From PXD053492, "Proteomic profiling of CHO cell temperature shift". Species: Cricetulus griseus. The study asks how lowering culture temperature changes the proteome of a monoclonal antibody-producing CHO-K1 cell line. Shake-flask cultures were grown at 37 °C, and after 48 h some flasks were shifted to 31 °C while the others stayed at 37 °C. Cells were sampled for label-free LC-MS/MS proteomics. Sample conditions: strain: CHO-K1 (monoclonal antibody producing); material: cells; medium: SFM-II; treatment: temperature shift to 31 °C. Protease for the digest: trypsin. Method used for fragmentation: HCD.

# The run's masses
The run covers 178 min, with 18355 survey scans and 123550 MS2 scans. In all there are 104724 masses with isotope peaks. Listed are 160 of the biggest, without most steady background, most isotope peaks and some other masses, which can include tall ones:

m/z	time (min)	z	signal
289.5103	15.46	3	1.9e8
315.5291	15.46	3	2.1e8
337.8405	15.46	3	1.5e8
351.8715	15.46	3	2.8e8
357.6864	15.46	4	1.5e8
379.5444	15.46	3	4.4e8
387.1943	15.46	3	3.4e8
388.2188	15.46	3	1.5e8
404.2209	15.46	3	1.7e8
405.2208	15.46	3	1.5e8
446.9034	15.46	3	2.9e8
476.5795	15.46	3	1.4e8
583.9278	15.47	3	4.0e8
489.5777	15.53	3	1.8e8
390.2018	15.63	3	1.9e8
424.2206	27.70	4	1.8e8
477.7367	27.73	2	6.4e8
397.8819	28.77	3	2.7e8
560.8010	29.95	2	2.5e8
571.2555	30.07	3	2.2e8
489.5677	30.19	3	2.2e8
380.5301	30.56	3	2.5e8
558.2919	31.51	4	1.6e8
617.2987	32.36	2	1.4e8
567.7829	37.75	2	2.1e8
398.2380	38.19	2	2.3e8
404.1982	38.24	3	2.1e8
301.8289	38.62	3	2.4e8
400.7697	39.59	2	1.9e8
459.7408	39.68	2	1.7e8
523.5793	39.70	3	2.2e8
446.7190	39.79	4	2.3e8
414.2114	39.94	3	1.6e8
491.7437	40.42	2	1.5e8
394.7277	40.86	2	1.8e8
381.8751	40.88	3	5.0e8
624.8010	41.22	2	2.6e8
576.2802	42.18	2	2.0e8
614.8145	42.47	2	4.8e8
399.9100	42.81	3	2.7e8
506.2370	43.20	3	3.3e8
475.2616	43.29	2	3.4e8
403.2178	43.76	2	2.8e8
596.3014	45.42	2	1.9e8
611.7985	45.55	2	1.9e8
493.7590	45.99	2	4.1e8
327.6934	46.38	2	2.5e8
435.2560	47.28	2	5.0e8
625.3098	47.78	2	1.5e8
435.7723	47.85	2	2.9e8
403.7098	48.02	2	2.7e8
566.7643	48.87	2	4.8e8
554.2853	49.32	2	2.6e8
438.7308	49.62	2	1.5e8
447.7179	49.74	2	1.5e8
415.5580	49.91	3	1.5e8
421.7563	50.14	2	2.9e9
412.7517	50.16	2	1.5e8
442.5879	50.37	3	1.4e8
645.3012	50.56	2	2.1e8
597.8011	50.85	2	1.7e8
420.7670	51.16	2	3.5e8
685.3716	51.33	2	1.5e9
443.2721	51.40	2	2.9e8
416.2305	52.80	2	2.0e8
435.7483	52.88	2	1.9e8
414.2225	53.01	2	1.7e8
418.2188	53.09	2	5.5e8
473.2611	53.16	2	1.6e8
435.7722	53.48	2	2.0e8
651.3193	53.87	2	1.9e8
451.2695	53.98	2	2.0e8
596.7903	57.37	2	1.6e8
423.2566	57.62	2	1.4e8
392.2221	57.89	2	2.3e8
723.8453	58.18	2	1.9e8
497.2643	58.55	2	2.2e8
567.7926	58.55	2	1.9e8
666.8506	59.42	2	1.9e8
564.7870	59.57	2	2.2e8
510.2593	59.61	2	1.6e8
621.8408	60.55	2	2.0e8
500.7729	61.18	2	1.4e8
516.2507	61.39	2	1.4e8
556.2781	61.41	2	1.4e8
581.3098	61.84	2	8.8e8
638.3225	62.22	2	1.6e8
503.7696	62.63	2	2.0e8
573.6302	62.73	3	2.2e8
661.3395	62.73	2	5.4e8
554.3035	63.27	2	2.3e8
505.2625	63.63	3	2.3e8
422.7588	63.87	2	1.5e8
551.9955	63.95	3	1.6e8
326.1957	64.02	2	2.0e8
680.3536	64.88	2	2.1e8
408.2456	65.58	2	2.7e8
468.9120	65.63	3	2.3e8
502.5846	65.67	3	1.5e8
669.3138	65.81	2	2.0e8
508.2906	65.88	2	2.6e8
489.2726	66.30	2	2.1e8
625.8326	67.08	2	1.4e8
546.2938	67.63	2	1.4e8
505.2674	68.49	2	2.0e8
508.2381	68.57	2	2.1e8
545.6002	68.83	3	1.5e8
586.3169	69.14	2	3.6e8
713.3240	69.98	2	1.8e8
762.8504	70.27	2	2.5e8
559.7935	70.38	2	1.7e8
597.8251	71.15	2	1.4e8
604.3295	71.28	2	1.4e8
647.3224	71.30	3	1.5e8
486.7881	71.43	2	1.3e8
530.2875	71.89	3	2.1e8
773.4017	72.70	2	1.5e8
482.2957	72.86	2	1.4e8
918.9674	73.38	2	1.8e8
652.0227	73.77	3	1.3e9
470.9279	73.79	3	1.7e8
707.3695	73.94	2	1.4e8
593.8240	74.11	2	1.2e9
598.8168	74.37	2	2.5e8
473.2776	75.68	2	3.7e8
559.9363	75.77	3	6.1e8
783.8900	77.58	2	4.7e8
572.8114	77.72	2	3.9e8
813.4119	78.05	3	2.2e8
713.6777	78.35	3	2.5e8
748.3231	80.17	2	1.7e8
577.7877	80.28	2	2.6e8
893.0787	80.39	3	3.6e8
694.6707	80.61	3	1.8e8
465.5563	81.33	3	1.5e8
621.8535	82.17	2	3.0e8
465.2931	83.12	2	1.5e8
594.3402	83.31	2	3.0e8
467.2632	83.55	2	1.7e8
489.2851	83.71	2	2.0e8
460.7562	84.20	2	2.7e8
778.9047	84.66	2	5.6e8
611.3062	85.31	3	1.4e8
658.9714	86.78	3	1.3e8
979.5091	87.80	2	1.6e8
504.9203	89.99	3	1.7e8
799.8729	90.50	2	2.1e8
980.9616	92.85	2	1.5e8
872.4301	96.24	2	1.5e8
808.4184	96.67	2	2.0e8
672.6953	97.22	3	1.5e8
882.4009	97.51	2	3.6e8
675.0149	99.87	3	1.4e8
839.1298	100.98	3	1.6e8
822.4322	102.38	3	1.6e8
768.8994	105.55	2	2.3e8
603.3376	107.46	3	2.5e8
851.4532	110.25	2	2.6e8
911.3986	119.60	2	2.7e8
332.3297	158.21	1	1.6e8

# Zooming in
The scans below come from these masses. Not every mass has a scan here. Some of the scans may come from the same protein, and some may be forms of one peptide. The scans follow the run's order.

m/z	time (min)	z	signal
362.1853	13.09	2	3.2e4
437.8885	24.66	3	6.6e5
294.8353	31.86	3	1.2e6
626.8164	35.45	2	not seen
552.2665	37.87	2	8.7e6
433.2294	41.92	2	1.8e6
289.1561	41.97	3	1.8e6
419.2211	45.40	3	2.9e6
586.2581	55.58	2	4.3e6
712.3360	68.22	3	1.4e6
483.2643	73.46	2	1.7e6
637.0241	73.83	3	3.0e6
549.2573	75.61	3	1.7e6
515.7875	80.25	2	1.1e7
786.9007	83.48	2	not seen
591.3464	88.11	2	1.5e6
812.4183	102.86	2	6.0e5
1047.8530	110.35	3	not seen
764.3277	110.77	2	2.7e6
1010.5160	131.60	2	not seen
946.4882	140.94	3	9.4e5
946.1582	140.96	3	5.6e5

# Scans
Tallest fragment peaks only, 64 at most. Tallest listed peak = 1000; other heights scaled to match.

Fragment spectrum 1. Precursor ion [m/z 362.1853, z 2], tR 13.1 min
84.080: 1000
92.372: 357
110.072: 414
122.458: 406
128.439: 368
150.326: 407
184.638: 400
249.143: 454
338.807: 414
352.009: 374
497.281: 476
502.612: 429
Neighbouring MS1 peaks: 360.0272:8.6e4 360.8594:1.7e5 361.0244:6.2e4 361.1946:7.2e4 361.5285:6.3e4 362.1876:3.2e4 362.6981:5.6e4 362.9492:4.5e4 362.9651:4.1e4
Peptide call: EPGPVQP (low)
Source protein: separase (Espl1, A0A9J7F916), if the peptide is right
Fragment ions: 497.28 is y5

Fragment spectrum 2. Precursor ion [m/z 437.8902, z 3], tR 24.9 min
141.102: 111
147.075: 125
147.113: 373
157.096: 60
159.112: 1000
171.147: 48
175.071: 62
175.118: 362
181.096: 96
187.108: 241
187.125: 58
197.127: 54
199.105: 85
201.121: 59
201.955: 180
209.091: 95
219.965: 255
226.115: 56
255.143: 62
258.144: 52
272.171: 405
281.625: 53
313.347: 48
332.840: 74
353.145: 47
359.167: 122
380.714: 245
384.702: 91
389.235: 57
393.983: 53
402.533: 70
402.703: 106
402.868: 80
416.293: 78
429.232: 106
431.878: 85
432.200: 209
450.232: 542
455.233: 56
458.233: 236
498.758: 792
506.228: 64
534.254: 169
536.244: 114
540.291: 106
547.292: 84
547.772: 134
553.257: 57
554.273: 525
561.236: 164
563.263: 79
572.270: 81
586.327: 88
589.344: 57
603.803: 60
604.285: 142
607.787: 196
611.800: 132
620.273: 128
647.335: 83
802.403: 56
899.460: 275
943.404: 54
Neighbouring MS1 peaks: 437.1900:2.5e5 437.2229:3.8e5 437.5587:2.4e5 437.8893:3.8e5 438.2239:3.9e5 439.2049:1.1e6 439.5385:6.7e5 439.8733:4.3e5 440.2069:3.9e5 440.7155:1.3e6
Peptide call: SVEPPSEKPGER (very high)
Source protein: Gem nuclear organelle associated protein 8 (Gemin8, A0A8C2LWK8)
Fragment ions: 159.11 is a2; 175.12 is y1; 181.10 is y3++; 187.11 is b2; 258.14 is internal EK; 332.84 is y9+++; 450.23 is y8++; 458.23 is y4; 498.76 is y9++; 554.27 is y10-H2O++; 586.33 is y5; 603.80 is y11-H2O++; 802.40 is y7; 899.46 is y8

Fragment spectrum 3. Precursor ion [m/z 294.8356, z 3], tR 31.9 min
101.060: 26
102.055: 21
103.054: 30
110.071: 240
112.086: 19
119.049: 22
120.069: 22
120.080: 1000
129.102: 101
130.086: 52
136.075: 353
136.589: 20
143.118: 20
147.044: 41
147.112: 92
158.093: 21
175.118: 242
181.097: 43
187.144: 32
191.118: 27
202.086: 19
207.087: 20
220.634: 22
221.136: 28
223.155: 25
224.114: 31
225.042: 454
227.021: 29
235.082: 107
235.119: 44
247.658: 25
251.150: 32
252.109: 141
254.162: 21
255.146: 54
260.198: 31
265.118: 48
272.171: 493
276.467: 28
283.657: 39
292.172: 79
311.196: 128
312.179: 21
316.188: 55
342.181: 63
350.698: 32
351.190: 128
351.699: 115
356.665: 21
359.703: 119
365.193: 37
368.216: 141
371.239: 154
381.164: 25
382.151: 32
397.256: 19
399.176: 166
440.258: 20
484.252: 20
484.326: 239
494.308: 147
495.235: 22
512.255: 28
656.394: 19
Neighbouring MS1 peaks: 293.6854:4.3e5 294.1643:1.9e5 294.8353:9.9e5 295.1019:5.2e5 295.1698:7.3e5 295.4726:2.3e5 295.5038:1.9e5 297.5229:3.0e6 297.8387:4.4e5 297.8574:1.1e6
Peptide call: FNHLVPR (very high)
Source protein: Protein farnesyltransferase subunit beta (Churc1, G3HCE1)
Fragment ions: 110.07 is Imm-H; 112.09 is Imm-R-NH3; 120.08 is Imm-F; 136.59 is y2++; 158.09 is y1-NH3; 175.12 is y1; 223.16 is internal HL-CO; 224.11 is internal NH-CO; 251.15 is internal HL; 252.11 is internal NH; 254.16 is y2-H2O; 255.15 is y2-NH3; 272.17 is y2; 311.20 is y5++; 359.70 is y6-NH3++; 365.19 is internal NHL; 368.22 is y6++; 371.24 is y3; 381.16 is b3-H2O; 382.15 is b3-NH3; 399.18 is b3; 484.33 is y4; 495.24 is b4-NH3; 512.26 is b4

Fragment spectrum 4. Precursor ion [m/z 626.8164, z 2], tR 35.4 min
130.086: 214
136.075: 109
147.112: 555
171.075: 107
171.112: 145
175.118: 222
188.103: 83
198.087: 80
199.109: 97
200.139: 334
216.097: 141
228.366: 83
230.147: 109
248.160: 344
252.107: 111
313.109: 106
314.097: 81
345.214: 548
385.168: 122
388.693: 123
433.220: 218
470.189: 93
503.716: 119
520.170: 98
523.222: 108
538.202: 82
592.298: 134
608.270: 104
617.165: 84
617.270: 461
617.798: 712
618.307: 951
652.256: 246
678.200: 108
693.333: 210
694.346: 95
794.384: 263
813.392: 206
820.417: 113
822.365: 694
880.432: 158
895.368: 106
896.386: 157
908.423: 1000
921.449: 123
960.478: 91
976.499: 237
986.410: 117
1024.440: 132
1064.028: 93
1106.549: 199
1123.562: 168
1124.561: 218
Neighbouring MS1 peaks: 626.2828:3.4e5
Peptide call: RFEPYTNPTK (very high)
Source protein: Heterogeneous nuclear ribonucleoprotein M (Hnrnpm, A0A9J7JJE4)
Fragment ions: 130.09 is y1-NH3; 136.08 is Imm-Y; 147.11 is y1; 171.11 is internal PT-CO; 188.10 is internal TN-CO; 198.09 is internal TN-H2O; 199.11 is internal PT; 216.10 is internal TN; 230.15 is y2-H2O; 248.16 is y2; 345.21 is y3; 388.69 is b6-H2O++; 433.22 is b3; 618.31 is prec-NH3++; 693.33 is b5; 794.38 is b6; 820.42 is y7; 880.43 is a7; 908.42 is b7

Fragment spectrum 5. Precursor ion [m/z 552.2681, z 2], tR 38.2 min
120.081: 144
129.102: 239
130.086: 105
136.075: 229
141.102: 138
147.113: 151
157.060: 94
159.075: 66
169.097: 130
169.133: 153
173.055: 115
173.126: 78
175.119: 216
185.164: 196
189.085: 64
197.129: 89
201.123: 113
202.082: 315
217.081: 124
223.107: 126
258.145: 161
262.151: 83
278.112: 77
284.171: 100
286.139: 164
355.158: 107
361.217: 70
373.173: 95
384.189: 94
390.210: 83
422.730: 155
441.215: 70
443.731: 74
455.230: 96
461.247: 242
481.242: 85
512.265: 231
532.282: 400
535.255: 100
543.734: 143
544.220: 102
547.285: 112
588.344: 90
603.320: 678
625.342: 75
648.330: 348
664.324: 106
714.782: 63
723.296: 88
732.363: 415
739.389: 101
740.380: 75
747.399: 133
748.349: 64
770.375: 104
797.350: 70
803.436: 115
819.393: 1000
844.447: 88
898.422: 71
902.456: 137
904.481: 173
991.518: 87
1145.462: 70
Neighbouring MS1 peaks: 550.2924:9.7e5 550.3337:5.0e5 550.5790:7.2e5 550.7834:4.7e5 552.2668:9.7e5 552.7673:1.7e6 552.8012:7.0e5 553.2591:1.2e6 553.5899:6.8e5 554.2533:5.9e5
Peptide call: GDSPVTADVSR (high)
Source protein: LOW QUALITY PROTEIN: stromal interaction molecule 2 isoform X3 (Stim2, A0A9J7ETR8)
Fragment ions: 173.06 is b2; 175.12 is y1; 262.15 is y2; 361.22 is y3; 422.73 is y8++; 547.29 is y5; 648.33 is y6; 747.40 is y7; 844.45 is y8

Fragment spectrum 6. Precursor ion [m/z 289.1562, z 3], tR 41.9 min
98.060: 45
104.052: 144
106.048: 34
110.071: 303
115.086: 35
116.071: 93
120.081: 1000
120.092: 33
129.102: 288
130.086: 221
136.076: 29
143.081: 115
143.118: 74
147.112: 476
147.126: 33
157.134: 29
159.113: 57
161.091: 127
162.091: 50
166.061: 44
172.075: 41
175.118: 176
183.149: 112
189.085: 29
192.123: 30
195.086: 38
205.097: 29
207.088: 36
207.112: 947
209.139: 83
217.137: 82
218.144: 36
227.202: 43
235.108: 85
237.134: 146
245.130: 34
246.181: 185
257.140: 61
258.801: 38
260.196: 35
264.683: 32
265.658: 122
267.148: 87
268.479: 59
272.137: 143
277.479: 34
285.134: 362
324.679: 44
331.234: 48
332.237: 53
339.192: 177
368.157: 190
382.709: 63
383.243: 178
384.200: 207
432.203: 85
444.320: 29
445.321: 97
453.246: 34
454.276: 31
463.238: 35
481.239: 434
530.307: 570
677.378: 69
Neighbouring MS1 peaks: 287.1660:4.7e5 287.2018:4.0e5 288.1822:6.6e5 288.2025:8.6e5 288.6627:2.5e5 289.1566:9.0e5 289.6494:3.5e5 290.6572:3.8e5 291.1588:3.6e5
Peptide call: TSFFHVK (very high)
Source protein: AP-2 complex subunit mu (Ap2m1, A0A8C2LUE8)
Fragment ions: 110.07 is Imm-H; 120.08 is Imm-F; 129.10 is y1-H2O; 130.09 is y1-NH3; 147.11 is y1; 161.09 is a2; 189.09 is b2; 192.12 is y3++; 207.11 is internal SF-CO; 209.14 is internal HV-CO; 235.11 is internal SF; 237.13 is internal HV; 246.18 is y2; 257.14 is internal FH-CO; 265.66 is y4++; 285.13 is internal FH; 339.19 is y5++; 382.71 is y6++; 383.24 is y3; 384.20 is internal FHV; 432.20 is internal FFH; 530.31 is y4; 677.38 is y5

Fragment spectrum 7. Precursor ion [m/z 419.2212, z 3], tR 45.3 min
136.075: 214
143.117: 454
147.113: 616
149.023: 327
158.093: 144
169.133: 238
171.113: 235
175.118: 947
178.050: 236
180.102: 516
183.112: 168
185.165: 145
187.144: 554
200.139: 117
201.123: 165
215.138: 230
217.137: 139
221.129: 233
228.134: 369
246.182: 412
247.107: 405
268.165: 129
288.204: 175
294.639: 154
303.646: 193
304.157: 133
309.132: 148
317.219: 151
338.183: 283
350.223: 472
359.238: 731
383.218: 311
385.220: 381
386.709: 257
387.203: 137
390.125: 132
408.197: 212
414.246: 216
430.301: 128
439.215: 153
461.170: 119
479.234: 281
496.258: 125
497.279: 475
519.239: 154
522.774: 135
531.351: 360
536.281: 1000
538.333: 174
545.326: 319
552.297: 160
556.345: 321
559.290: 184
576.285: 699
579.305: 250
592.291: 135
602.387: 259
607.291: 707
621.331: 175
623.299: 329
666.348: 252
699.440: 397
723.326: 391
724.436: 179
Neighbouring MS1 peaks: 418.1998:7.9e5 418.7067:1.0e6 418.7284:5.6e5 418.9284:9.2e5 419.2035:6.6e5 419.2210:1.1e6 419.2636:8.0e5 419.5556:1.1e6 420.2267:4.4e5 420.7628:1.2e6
Peptide call: unidentified
Some peaks fit a peptide that may have been co-isolated: KVLQSPAITAVK, charge 3, m/z 418.93; its peaks: 147.11 is y1; 246.18 is y2; 317.22 is y3; 531.35 is y5; 556.35 is b5; 602.39 is y6; 699.44 is y7; 724.44 is b7

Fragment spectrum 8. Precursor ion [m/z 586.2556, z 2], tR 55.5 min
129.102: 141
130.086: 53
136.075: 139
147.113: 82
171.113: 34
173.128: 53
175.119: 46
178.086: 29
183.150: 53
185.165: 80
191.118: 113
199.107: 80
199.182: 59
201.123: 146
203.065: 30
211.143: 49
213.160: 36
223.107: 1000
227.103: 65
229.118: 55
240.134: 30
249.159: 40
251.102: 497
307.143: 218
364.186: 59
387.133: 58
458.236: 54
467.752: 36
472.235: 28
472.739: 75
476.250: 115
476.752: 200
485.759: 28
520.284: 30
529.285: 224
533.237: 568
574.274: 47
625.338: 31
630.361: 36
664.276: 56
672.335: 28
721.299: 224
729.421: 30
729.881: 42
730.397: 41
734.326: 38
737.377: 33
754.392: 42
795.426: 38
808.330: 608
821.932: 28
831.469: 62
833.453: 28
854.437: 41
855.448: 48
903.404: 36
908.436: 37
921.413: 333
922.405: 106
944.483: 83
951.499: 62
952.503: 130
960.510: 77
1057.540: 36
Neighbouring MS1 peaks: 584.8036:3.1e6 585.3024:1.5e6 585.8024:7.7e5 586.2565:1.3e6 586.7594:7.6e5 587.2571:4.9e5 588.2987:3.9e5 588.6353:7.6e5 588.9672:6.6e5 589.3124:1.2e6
Peptide call: SYLSGMPEC[Carbamidomethyl]K (very high)
Source protein: AP-2 complex subunit mu (Ap2m1, A0A8C2LUE8)
Fragment ions: 129.10 is y1-H2O; 130.09 is y1-NH3; 136.08 is Imm-Y; 147.11 is y1; 173.13 is internal LS-CO; 199.11 is internal PE-CO; 201.12 is internal LS; 223.11 is a2; 227.10 is internal PE; 251.10 is b2; 307.14 is y2; 364.19 is b3; 387.13 is internal PEC[Carbamidomethyl]; 533.24 is y4; 664.28 is y5; 721.30 is y6; 808.33 is y7; 903.40 is y8-H2O; 921.41 is y8

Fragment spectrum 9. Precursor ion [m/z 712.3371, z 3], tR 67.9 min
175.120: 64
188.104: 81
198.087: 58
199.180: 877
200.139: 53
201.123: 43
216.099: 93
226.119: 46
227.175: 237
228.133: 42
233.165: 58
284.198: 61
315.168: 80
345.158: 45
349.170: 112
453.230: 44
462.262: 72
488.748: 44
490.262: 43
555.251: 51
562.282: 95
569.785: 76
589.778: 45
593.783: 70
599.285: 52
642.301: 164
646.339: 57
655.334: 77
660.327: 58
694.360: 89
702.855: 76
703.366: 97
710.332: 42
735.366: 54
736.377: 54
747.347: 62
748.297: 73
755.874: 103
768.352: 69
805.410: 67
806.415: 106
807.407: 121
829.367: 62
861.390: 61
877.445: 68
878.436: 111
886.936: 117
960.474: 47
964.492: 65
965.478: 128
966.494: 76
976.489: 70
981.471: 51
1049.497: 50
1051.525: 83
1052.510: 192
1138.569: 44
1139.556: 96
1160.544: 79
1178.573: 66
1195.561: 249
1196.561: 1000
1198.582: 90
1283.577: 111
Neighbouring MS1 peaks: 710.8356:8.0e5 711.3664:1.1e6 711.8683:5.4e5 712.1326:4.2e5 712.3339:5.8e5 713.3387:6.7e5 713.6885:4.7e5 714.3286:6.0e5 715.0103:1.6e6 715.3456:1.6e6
Peptide call: NTFYVLNPHNNLSSTEER (high)
Source protein: separase (Espl1, A0A9J7F916)
Fragment ions: 175.12 is y1; 188.10 is a2; 198.09 is b2-H2O; 216.10 is b2; 345.16 is b3-H2O; 593.78 is y10++; 642.30 is y11++; 747.35 is y13-NH3++; 755.87 is y13++; 805.41 is y14++; 878.44 is y15-NH3++; 886.94 is y15++; 960.47 is y16++; 1049.50 is y9
Likely also present: LIGSSSAAC[Carbamidomethyl]IISDK, charge 2, m/z 711.37; its peaks: 284.20 is b3; 462.26 is y4; 806.42 is y7; 877.45 is y8

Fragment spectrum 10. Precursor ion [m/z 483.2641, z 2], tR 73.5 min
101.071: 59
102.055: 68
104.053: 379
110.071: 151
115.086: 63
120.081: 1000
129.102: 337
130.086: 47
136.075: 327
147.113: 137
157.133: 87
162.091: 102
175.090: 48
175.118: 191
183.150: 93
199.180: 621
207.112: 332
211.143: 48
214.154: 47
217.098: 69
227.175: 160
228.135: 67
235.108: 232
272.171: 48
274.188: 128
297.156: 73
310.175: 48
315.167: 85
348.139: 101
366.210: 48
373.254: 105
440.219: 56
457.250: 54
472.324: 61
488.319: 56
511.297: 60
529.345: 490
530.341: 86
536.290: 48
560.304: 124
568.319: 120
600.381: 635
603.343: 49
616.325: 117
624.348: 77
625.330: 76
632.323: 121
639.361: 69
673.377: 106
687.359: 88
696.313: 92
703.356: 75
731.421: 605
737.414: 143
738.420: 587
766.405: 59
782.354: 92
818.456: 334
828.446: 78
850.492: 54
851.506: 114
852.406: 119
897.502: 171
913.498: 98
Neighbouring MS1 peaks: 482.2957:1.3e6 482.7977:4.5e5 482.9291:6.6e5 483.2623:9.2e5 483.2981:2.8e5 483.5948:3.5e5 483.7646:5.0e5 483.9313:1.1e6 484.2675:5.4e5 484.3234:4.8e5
Peptide call: FSMAGVVVR (very high)
Source protein: Heterogeneous nuclear ribonucleoprotein M (Hnrnpm, A0A9J7JJE4)
Fragment ions: 104.05 is Imm-M; 120.08 is Imm-F; 175.12 is y1; 207.11 is a2; 217.10 is b2-H2O; 228.14 is internal AGV; 235.11 is b2; 274.19 is y2; 348.14 is b3-H2O; 366.21 is y7++; 373.25 is y3; 472.32 is y4; 529.35 is y5; 600.38 is y6; 731.42 is y7; 818.46 is y8

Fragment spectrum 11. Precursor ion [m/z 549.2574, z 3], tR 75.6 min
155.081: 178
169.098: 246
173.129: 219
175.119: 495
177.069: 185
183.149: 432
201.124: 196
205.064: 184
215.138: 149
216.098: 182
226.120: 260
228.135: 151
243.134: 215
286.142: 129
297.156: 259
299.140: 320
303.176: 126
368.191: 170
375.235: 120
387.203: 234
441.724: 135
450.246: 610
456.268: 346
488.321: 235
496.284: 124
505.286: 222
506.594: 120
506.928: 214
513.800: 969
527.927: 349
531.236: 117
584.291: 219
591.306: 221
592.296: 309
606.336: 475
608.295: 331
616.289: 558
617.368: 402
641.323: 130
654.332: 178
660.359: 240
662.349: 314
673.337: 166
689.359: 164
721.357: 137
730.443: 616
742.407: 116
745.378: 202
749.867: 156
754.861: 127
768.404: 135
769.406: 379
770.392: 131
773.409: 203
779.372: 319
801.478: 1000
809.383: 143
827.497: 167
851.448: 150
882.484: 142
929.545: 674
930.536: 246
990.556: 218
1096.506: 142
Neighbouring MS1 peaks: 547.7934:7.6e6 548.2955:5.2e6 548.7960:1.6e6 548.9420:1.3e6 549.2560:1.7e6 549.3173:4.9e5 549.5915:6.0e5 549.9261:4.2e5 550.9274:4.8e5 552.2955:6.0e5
Peptide call: M[Oxidation]GPIGLDHM[Oxidation]ASSIER (moderate) / M[Oxidation]GPLGLDHM[Oxidation]ASSIER (very low)
These differ only by I and L, which have the same mass.
Source protein: Heterogeneous nuclear ribonucleoprotein M (Hnrnpm, A0A9J7JJE4)
Fragment ions (best match): 175.12 is y1; 177.07 is a2; 205.06 is b2; 527.93 is prec-CH4SO+++; 531.24 is y9++; 584.29 is y11-CH4SO++; 591.31 is y5; 616.29 is y11++; 662.35 is y6; 689.36 is y13-CH4SO++; 721.36 is y13++; 745.38 is y7-CH4SO; 749.87 is y14++; 809.38 is y7
Likely also present: APQALEILSR, charge 2, m/z 549.32; its peaks: 169.10 is b2; 297.16 is b3; 368.19 is b4; 375.24 is y3; 488.32 is y4; 730.44 is y6; 801.48 is y7; 929.55 is y8

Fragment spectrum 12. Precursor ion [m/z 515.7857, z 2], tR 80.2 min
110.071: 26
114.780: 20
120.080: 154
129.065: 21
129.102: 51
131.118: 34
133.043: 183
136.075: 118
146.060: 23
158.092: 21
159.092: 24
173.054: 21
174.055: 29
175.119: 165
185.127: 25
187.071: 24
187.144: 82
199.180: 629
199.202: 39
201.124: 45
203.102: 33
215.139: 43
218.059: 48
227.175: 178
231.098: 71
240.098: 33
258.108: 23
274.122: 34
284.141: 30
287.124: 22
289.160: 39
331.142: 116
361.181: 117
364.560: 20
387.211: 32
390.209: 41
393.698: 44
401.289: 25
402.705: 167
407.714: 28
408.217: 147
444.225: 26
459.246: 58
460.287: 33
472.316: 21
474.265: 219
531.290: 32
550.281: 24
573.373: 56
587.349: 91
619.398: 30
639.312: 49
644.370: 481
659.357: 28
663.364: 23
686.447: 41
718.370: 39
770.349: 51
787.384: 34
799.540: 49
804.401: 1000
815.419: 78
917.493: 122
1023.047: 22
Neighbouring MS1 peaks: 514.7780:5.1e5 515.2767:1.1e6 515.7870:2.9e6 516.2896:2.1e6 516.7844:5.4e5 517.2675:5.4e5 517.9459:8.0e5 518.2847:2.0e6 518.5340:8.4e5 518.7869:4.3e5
Peptide call: LLC[Carbamidomethyl]GLLADR (very high)
Source protein: Macrophage migration inhibitory factor (Mif, G3HY08)
Fragment ions: 133.04 is Imm-C(cam); 158.09 is y1-NH3; 175.12 is y1; 185.13 is internal LA; 187.07 is internal AD; 199.18 is a2; 218.06 is internal C[Carbamidomethyl]G; 227.18 is b2; 274.12 is internal LC[Carbamidomethyl]; 331.14 is internal LC[Carbamidomethyl]G; 361.18 is y3; 393.70 is y7-H2O++; 402.71 is y7++; 444.23 is b4; 459.25 is y8++; 474.27 is y4; 587.35 is y5; 644.37 is y6; 804.40 is y7; 917.49 is y8

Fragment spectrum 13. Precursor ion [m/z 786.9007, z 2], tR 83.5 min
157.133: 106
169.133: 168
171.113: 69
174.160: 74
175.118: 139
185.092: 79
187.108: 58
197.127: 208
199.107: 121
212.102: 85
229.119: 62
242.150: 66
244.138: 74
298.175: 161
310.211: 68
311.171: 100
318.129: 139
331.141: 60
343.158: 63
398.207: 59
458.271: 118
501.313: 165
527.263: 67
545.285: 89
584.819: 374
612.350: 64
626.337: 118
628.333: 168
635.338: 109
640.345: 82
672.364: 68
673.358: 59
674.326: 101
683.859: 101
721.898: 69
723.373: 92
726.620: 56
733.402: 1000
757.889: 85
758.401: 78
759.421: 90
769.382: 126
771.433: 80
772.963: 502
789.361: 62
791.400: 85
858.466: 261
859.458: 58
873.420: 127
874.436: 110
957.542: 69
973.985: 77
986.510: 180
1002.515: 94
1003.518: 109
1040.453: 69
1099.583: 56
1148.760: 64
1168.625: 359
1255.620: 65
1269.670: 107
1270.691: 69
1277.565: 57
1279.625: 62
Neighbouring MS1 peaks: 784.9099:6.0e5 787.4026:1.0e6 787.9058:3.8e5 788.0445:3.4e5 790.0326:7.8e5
Peptide call: LDNMLLAEGVSGPEK (high)
Source protein: Pre B cell leukemia homeobox 3 (Pbx3, A0A8C2LPZ1)
Fragment ions: 229.12 is b2; 343.16 is b3; 673.36 is y7; 873.42 is y9; 986.51 is y10; 1099.58 is y11; 1279.63 is b13-H2O

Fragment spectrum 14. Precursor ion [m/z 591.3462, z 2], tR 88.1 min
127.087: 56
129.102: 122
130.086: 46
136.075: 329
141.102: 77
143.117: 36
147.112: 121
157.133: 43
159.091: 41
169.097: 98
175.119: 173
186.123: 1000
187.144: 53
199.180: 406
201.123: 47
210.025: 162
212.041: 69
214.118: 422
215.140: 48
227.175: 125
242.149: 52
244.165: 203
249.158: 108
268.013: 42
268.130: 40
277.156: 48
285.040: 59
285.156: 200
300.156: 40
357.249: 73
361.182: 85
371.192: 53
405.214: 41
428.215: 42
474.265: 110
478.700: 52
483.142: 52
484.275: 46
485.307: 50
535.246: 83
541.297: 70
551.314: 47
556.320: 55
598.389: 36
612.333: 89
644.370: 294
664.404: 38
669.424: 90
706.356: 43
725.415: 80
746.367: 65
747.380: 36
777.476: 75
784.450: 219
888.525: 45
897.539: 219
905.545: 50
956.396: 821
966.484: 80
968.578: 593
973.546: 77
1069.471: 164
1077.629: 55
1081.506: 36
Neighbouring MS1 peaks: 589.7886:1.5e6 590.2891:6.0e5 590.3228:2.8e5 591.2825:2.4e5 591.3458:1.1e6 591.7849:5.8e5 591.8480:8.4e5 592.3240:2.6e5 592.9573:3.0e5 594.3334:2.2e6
Peptide call: NVALDALQLPK (very high)
Source protein: Actin, cytoplasmic 1 (H671_4g12234, A0A069C7Y3)
Fragment ions: 129.10 is y1-H2O; 130.09 is y1-NH3; 147.11 is y1; 186.12 is a2; 214.12 is b2; 244.17 is y2; 268.13 is b3-NH3; 285.16 is b3; 300.16 is internal ALD; 357.25 is y3; 371.19 is internal ALDA; 428.22 is internal DALQ; 485.31 is y4; 598.39 is y5; 669.42 is y6; 784.45 is y7; 897.54 is y8; 968.58 is y9

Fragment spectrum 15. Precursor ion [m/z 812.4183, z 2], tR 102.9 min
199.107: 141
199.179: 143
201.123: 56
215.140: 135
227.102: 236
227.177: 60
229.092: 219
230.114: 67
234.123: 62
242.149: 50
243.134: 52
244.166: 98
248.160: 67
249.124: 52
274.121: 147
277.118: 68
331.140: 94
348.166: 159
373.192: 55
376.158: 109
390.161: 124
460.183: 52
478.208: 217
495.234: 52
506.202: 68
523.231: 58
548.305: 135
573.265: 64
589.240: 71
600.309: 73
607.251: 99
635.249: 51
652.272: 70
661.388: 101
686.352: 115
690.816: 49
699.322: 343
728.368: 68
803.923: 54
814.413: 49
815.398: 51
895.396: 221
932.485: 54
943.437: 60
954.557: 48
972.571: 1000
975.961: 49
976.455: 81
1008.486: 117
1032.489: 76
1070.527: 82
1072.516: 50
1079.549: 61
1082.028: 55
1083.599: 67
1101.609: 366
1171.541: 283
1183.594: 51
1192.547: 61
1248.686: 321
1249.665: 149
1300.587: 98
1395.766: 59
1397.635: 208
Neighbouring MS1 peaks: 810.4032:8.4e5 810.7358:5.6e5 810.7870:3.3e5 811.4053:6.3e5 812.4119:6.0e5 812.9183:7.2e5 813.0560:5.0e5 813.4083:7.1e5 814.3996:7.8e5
Peptide call: GGNFFEPTLLSNVTK (very high)
Source protein: Succinate-semialdehyde dehydrogenase (Aldh5a1, A0A8C2M040)
Fragment ions: 229.09 is b3; 248.16 is y2; 348.17 is a4; 376.16 is b4; 495.23 is a5; 506.20 is b5-NH3; 523.23 is b5; 548.31 is y5; 635.25 is b6-NH3; 652.27 is b6; 661.39 is y6; 954.56 is y9-H2O; 972.57 is y9; 1083.60 is y10-H2O; 1101.61 is y10; 1248.69 is y11; 1395.77 is y12
Likely also present: ILPEYLSNWTMEK, charge 2, m/z 812.40; its peaks: 227.18 is b2; 895.40 is y7; 1008.49 is y8; 1171.54 is y9; 1300.59 is y10; 1397.64 is y11

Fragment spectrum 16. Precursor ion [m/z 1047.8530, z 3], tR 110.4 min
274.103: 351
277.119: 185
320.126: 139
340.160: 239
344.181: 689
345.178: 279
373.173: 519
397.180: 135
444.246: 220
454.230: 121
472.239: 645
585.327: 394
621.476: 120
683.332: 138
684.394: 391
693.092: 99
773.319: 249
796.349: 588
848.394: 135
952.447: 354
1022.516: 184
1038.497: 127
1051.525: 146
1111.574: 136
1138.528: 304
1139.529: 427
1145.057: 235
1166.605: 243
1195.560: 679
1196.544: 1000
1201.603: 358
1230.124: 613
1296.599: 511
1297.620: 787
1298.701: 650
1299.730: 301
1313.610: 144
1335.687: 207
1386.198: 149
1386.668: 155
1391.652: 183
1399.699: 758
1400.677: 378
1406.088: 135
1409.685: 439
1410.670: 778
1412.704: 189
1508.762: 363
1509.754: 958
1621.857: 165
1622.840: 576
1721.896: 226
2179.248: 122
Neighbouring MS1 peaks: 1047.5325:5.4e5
Peptide call: GDFFPPERPQQLPHGLGGIGMGLGPGGQPID (high)
Source protein: Heterogeneous nuclear ribonucleoprotein M (Hnrnpm, A0A9J7JJE4)
Fragment ions: 320.13 is b3; 340.16 is internal PGGQ; 344.18 is y3; 454.23 is y4-H2O; 472.24 is y4; 683.33 is y7; 1022.52 is b19++; 1145.06 is b22++; 1201.60 is b23++; 1230.12 is b24++; 1335.69 is b27++; 1399.70 is b28++; 1412.70 is b12; 1509.75 is b13

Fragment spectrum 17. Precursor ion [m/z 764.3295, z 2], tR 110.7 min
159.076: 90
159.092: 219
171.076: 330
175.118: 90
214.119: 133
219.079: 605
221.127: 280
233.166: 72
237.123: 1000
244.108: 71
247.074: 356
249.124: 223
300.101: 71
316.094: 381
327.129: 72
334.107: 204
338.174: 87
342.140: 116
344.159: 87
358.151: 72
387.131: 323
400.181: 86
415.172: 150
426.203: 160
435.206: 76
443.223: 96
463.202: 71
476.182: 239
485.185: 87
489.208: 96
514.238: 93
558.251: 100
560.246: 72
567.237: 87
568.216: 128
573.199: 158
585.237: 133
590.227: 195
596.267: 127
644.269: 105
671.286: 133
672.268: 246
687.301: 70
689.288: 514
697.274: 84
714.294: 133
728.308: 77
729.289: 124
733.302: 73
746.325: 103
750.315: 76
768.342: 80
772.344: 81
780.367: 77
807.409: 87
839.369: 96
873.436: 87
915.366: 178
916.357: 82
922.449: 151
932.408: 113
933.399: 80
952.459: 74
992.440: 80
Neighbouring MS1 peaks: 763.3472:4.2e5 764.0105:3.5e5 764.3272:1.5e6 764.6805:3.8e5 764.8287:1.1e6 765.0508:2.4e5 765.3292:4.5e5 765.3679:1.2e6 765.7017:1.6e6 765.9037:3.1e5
Peptide call: DMSAANVGWNGSTFA (very high)
Source protein: Macrophage migration inhibitory factor (Mif, G3HY08)
Fragment ions: 159.08 is internal SA; 159.09 is Imm-W; 214.12 is internal NV; 219.08 is a2; 221.13 is internal TF-CO; 237.12 is y2; 244.11 is internal GW; 247.07 is b2; 249.12 is internal TF; 316.09 is b3-H2O; 334.11 is b3; 338.17 is y3; 344.16 is internal SAAN; 358.15 is internal GWN; 387.13 is b4-H2O; 415.17 is internal GWNG; 476.18 is b5; 573.20 is b6-NH3; 590.23 is b6; 596.27 is y6; 671.29 is b7-H2O; 672.27 is b7-NH3; 689.29 is b7; 728.31 is b8-H2O; 729.29 is b8-NH3; 746.33 is b8; 839.37 is y8; 915.37 is b9-NH3; 932.41 is b9

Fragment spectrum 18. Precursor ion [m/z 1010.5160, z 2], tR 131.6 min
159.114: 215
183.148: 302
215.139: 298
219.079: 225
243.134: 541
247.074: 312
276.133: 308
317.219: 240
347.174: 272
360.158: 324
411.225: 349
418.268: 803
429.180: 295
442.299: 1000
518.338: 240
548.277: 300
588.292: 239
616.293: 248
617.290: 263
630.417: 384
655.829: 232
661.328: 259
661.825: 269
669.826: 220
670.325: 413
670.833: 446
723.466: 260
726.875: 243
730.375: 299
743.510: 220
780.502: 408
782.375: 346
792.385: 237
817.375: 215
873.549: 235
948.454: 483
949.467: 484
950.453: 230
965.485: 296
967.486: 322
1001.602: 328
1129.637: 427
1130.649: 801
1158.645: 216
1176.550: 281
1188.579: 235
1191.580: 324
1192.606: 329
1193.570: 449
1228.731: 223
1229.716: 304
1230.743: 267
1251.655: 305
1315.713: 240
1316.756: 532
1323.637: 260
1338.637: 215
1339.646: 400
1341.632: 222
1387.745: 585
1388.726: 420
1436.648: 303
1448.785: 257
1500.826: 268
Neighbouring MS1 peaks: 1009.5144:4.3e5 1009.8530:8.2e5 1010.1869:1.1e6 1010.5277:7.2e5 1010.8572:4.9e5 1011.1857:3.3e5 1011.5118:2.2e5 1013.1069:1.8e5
Peptide call: DMLC[Carbamidomethyl]ITEETFGPLAPVVK (high)
Source protein: Succinate-semialdehyde dehydrogenase (Aldh5a1, A0A8C2M040)
Fragment ions: 219.08 is a2; 247.07 is b2; 360.16 is b3; 442.30 is y4; 780.50 is y8; 1387.75 is y13; 1500.83 is y14
Likely also present: QFAPIHAEAPEFIEMSVEQEILVTGIK, charge 3, m/z 1009.51; its peaks: 276.13 is b2; 317.22 is y3; 418.27 is y4; 630.42 is y6; 965.49 is b9; 1129.64 is y10; 1191.58 is b11; 1338.64 is b12

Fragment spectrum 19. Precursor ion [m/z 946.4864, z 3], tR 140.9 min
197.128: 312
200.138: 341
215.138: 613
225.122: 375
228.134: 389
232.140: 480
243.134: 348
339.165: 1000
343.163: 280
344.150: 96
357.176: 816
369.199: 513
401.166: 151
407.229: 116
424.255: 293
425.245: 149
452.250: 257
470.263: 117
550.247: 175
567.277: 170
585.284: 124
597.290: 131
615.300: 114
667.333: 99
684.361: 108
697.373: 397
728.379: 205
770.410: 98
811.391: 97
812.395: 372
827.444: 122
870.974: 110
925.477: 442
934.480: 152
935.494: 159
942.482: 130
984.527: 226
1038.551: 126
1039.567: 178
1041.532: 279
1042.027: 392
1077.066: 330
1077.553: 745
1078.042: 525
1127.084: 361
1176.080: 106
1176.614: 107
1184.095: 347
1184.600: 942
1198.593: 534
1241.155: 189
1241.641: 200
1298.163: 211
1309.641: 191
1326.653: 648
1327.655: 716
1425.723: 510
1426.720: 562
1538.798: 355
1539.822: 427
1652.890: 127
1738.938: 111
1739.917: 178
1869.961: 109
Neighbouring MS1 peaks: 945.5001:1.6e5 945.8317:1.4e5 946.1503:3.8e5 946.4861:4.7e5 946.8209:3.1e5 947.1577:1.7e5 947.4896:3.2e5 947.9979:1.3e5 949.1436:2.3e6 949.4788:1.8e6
Peptide call: ELNIDVADVESLLVQ[Deamidated]C[Carbamidomethyl]ILDNTIHGR (high)
Source protein: COP9 signalosome complex subunit 2 (H671_6g15681, A0A061HZ28)
Fragment ions: 200.14 is internal LN-CO; 215.14 is a2; 225.12 is b2-H2O; 228.13 is internal LN; 232.14 is y2; 243.13 is b2; 339.17 is b3-H2O; 343.16 is internal NID; 344.15 is internal DVE; 357.18 is b3; 369.20 is y3; 401.17 is internal DVAD; 452.25 is b4-H2O; 470.26 is b4; 567.28 is b5-H2O; 585.28 is b5; 667.33 is b6-NH3; 684.36 is b6; 697.37 is y6; 770.41 is y13++; 812.40 is y7; 925.48 is y8; 984.53 is y17++; 1038.55 is y9; 1042.03 is y18++; 1077.55 is y19++; 1127.08 is y20++; 1176.08 is y21-NH3++; 1184.60 is y21++; 1198.59 is y10; 1241.16 is y22++; 1298.16 is y23++; 1309.64 is y11-H2O; 1327.66 is y11; 1426.72 is y12; 1539.82 is y13; 1652.89 is y14; 1739.92 is y15

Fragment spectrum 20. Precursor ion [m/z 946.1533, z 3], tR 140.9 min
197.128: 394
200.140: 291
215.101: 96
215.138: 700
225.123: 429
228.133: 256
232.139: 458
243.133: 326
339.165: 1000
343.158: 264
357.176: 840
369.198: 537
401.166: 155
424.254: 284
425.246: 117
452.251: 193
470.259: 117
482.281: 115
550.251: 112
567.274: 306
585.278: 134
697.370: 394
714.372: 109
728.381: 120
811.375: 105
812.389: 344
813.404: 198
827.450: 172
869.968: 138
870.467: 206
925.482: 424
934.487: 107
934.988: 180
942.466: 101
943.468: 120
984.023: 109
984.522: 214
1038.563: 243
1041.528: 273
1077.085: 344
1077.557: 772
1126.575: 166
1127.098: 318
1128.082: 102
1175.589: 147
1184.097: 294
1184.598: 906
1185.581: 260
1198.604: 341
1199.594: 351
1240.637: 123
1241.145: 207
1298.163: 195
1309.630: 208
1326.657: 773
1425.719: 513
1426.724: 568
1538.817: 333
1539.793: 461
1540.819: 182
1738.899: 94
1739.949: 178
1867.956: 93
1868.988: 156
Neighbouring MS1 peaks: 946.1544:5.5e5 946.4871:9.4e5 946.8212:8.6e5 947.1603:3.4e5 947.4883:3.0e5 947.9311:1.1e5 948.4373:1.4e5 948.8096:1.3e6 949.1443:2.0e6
Relative to scan 19, the neutral mass is about 1.00 Da lighter. Shared peaks include that scan's b5, y2, y3, y6, y7, y8, y9 and y10. Shifted by that mass, divided by the ion's charge: that scan's y11 to 1326.66, y12 to 1425.72, y13 to 1538.82, y15 to 1738.90, y17++ to 984.02.
Peptide call: ELNIDVADVESLLVQC[Carbamidomethyl]ILDNTIHGR (very high)
Source protein: COP9 signalosome complex subunit 2 (H671_6g15681, A0A061HZ28)
Fragment ions: 200.14 is internal LN-CO; 215.10 is internal DV; 215.14 is a2; 225.12 is b2-H2O; 228.13 is internal LN; 232.14 is y2; 243.13 is b2; 339.17 is b3-H2O; 343.16 is internal NID; 357.18 is b3; 369.20 is y3; 401.17 is internal DVAD; 452.25 is b4-H2O; 470.26 is b4; 482.28 is y4; 567.27 is b5-H2O; 585.28 is b5; 697.37 is y6; 812.39 is y7; 869.97 is y15++; 870.47 is y15++ isotope; 925.48 is y8; 934.49 is y16++; 934.99 is y16++ isotope; 984.02 is y17++; 984.52 is y17++ isotope; 1038.56 is y9; 1041.53 is y18++; 1126.58 is y20++; 1175.59 is y21-NH3++; 1184.10 is y21++; 1198.60 is y10; 1240.64 is y22++; 1241.15 is y22++ isotope; 1309.63 is y11-NH3; 1326.66 is y11; 1425.72 is y12; 1426.72 is y12 isotope; 1538.82 is y13; 1738.90 is y15; 1867.96 is y16

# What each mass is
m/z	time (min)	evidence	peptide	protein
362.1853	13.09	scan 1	EPGPVQP (only a guess)	Espl1, if the peptide is right
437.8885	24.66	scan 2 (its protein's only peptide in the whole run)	SVEPPSEKPGER	Gemin8 (rests on one peptide)
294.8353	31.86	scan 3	FNHLVPR	Churc1
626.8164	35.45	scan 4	RFEPYTNPTK	Hnrnpm
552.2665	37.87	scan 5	GDSPVTADVSR	Stim2
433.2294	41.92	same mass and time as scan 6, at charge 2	TSFFHVK	Ap2m1
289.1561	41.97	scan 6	TSFFHVK	Ap2m1
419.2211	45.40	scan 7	not assigned	-
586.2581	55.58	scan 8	SYLSGMPEC[Carbamidomethyl]K	Ap2m1
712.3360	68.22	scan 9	NTFYVLNPHNNLSSTEER	Espl1
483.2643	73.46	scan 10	FSMAGVVVR	Hnrnpm
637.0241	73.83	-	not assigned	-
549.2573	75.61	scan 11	M[Oxidation]GPIGLDHM[Oxidation]ASSIER (I or L uncertain)	Hnrnpm
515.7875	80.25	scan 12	LLC[Carbamidomethyl]GLLADR	Mif
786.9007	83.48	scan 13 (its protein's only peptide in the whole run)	LDNMLLAEGVSGPEK	Pbx3 (rests on one peptide)
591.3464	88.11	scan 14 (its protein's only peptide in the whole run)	NVALDALQLPK	Actin, cytoplasmic 1 (A0A069C7Y3) (rests on one peptide)
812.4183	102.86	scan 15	GGNFFEPTLLSNVTK	Aldh5a1
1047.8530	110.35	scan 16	GDFFPPERPQQLPHGLGGIGMGLGPGGQPID	Hnrnpm
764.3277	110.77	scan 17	DMSAANVGWNGSTFA	Mif
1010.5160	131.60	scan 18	DMLC[Carbamidomethyl]ITEETFGPLAPVVK	Aldh5a1
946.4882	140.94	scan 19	ELNIDVADVESLLVQ[Deamidated]C[Carbamidomethyl]ILDNTIHGR	COP9 signalosome complex subunit 2 (A0A061HZ28)
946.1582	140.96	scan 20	ELNIDVADVESLLVQC[Carbamidomethyl]ILDNTIHGR	COP9 signalosome complex subunit 2 (A0A061HZ28)

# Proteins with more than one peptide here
- Scans 4, 10, 11 and 16: 4 peptides of Heterogeneous nuclear ribonucleoprotein M (Hnrnpm, A0A9J7JJE4). These scans cover residues 60-69, 224-232, 286-316 and 457-471 of its 730 residues.
- Scans 6 and 8: 2 peptides of AP-2 complex subunit mu (Ap2m1, A0A8C2LUE8). These scans cover residues 53-59 and 204-213 of its 435 residues.
- Scans 12 and 17: 2 peptides of Macrophage migration inhibitory factor (Mif, G3HY08). These scans cover residues 79-87 and 101-115 of its 115 residues.
- Scans 15 and 18: 2 peptides of Succinate-semialdehyde dehydrogenase (Aldh5a1, A0A8C2M040). These scans cover residues 405-437 of its 524 residues.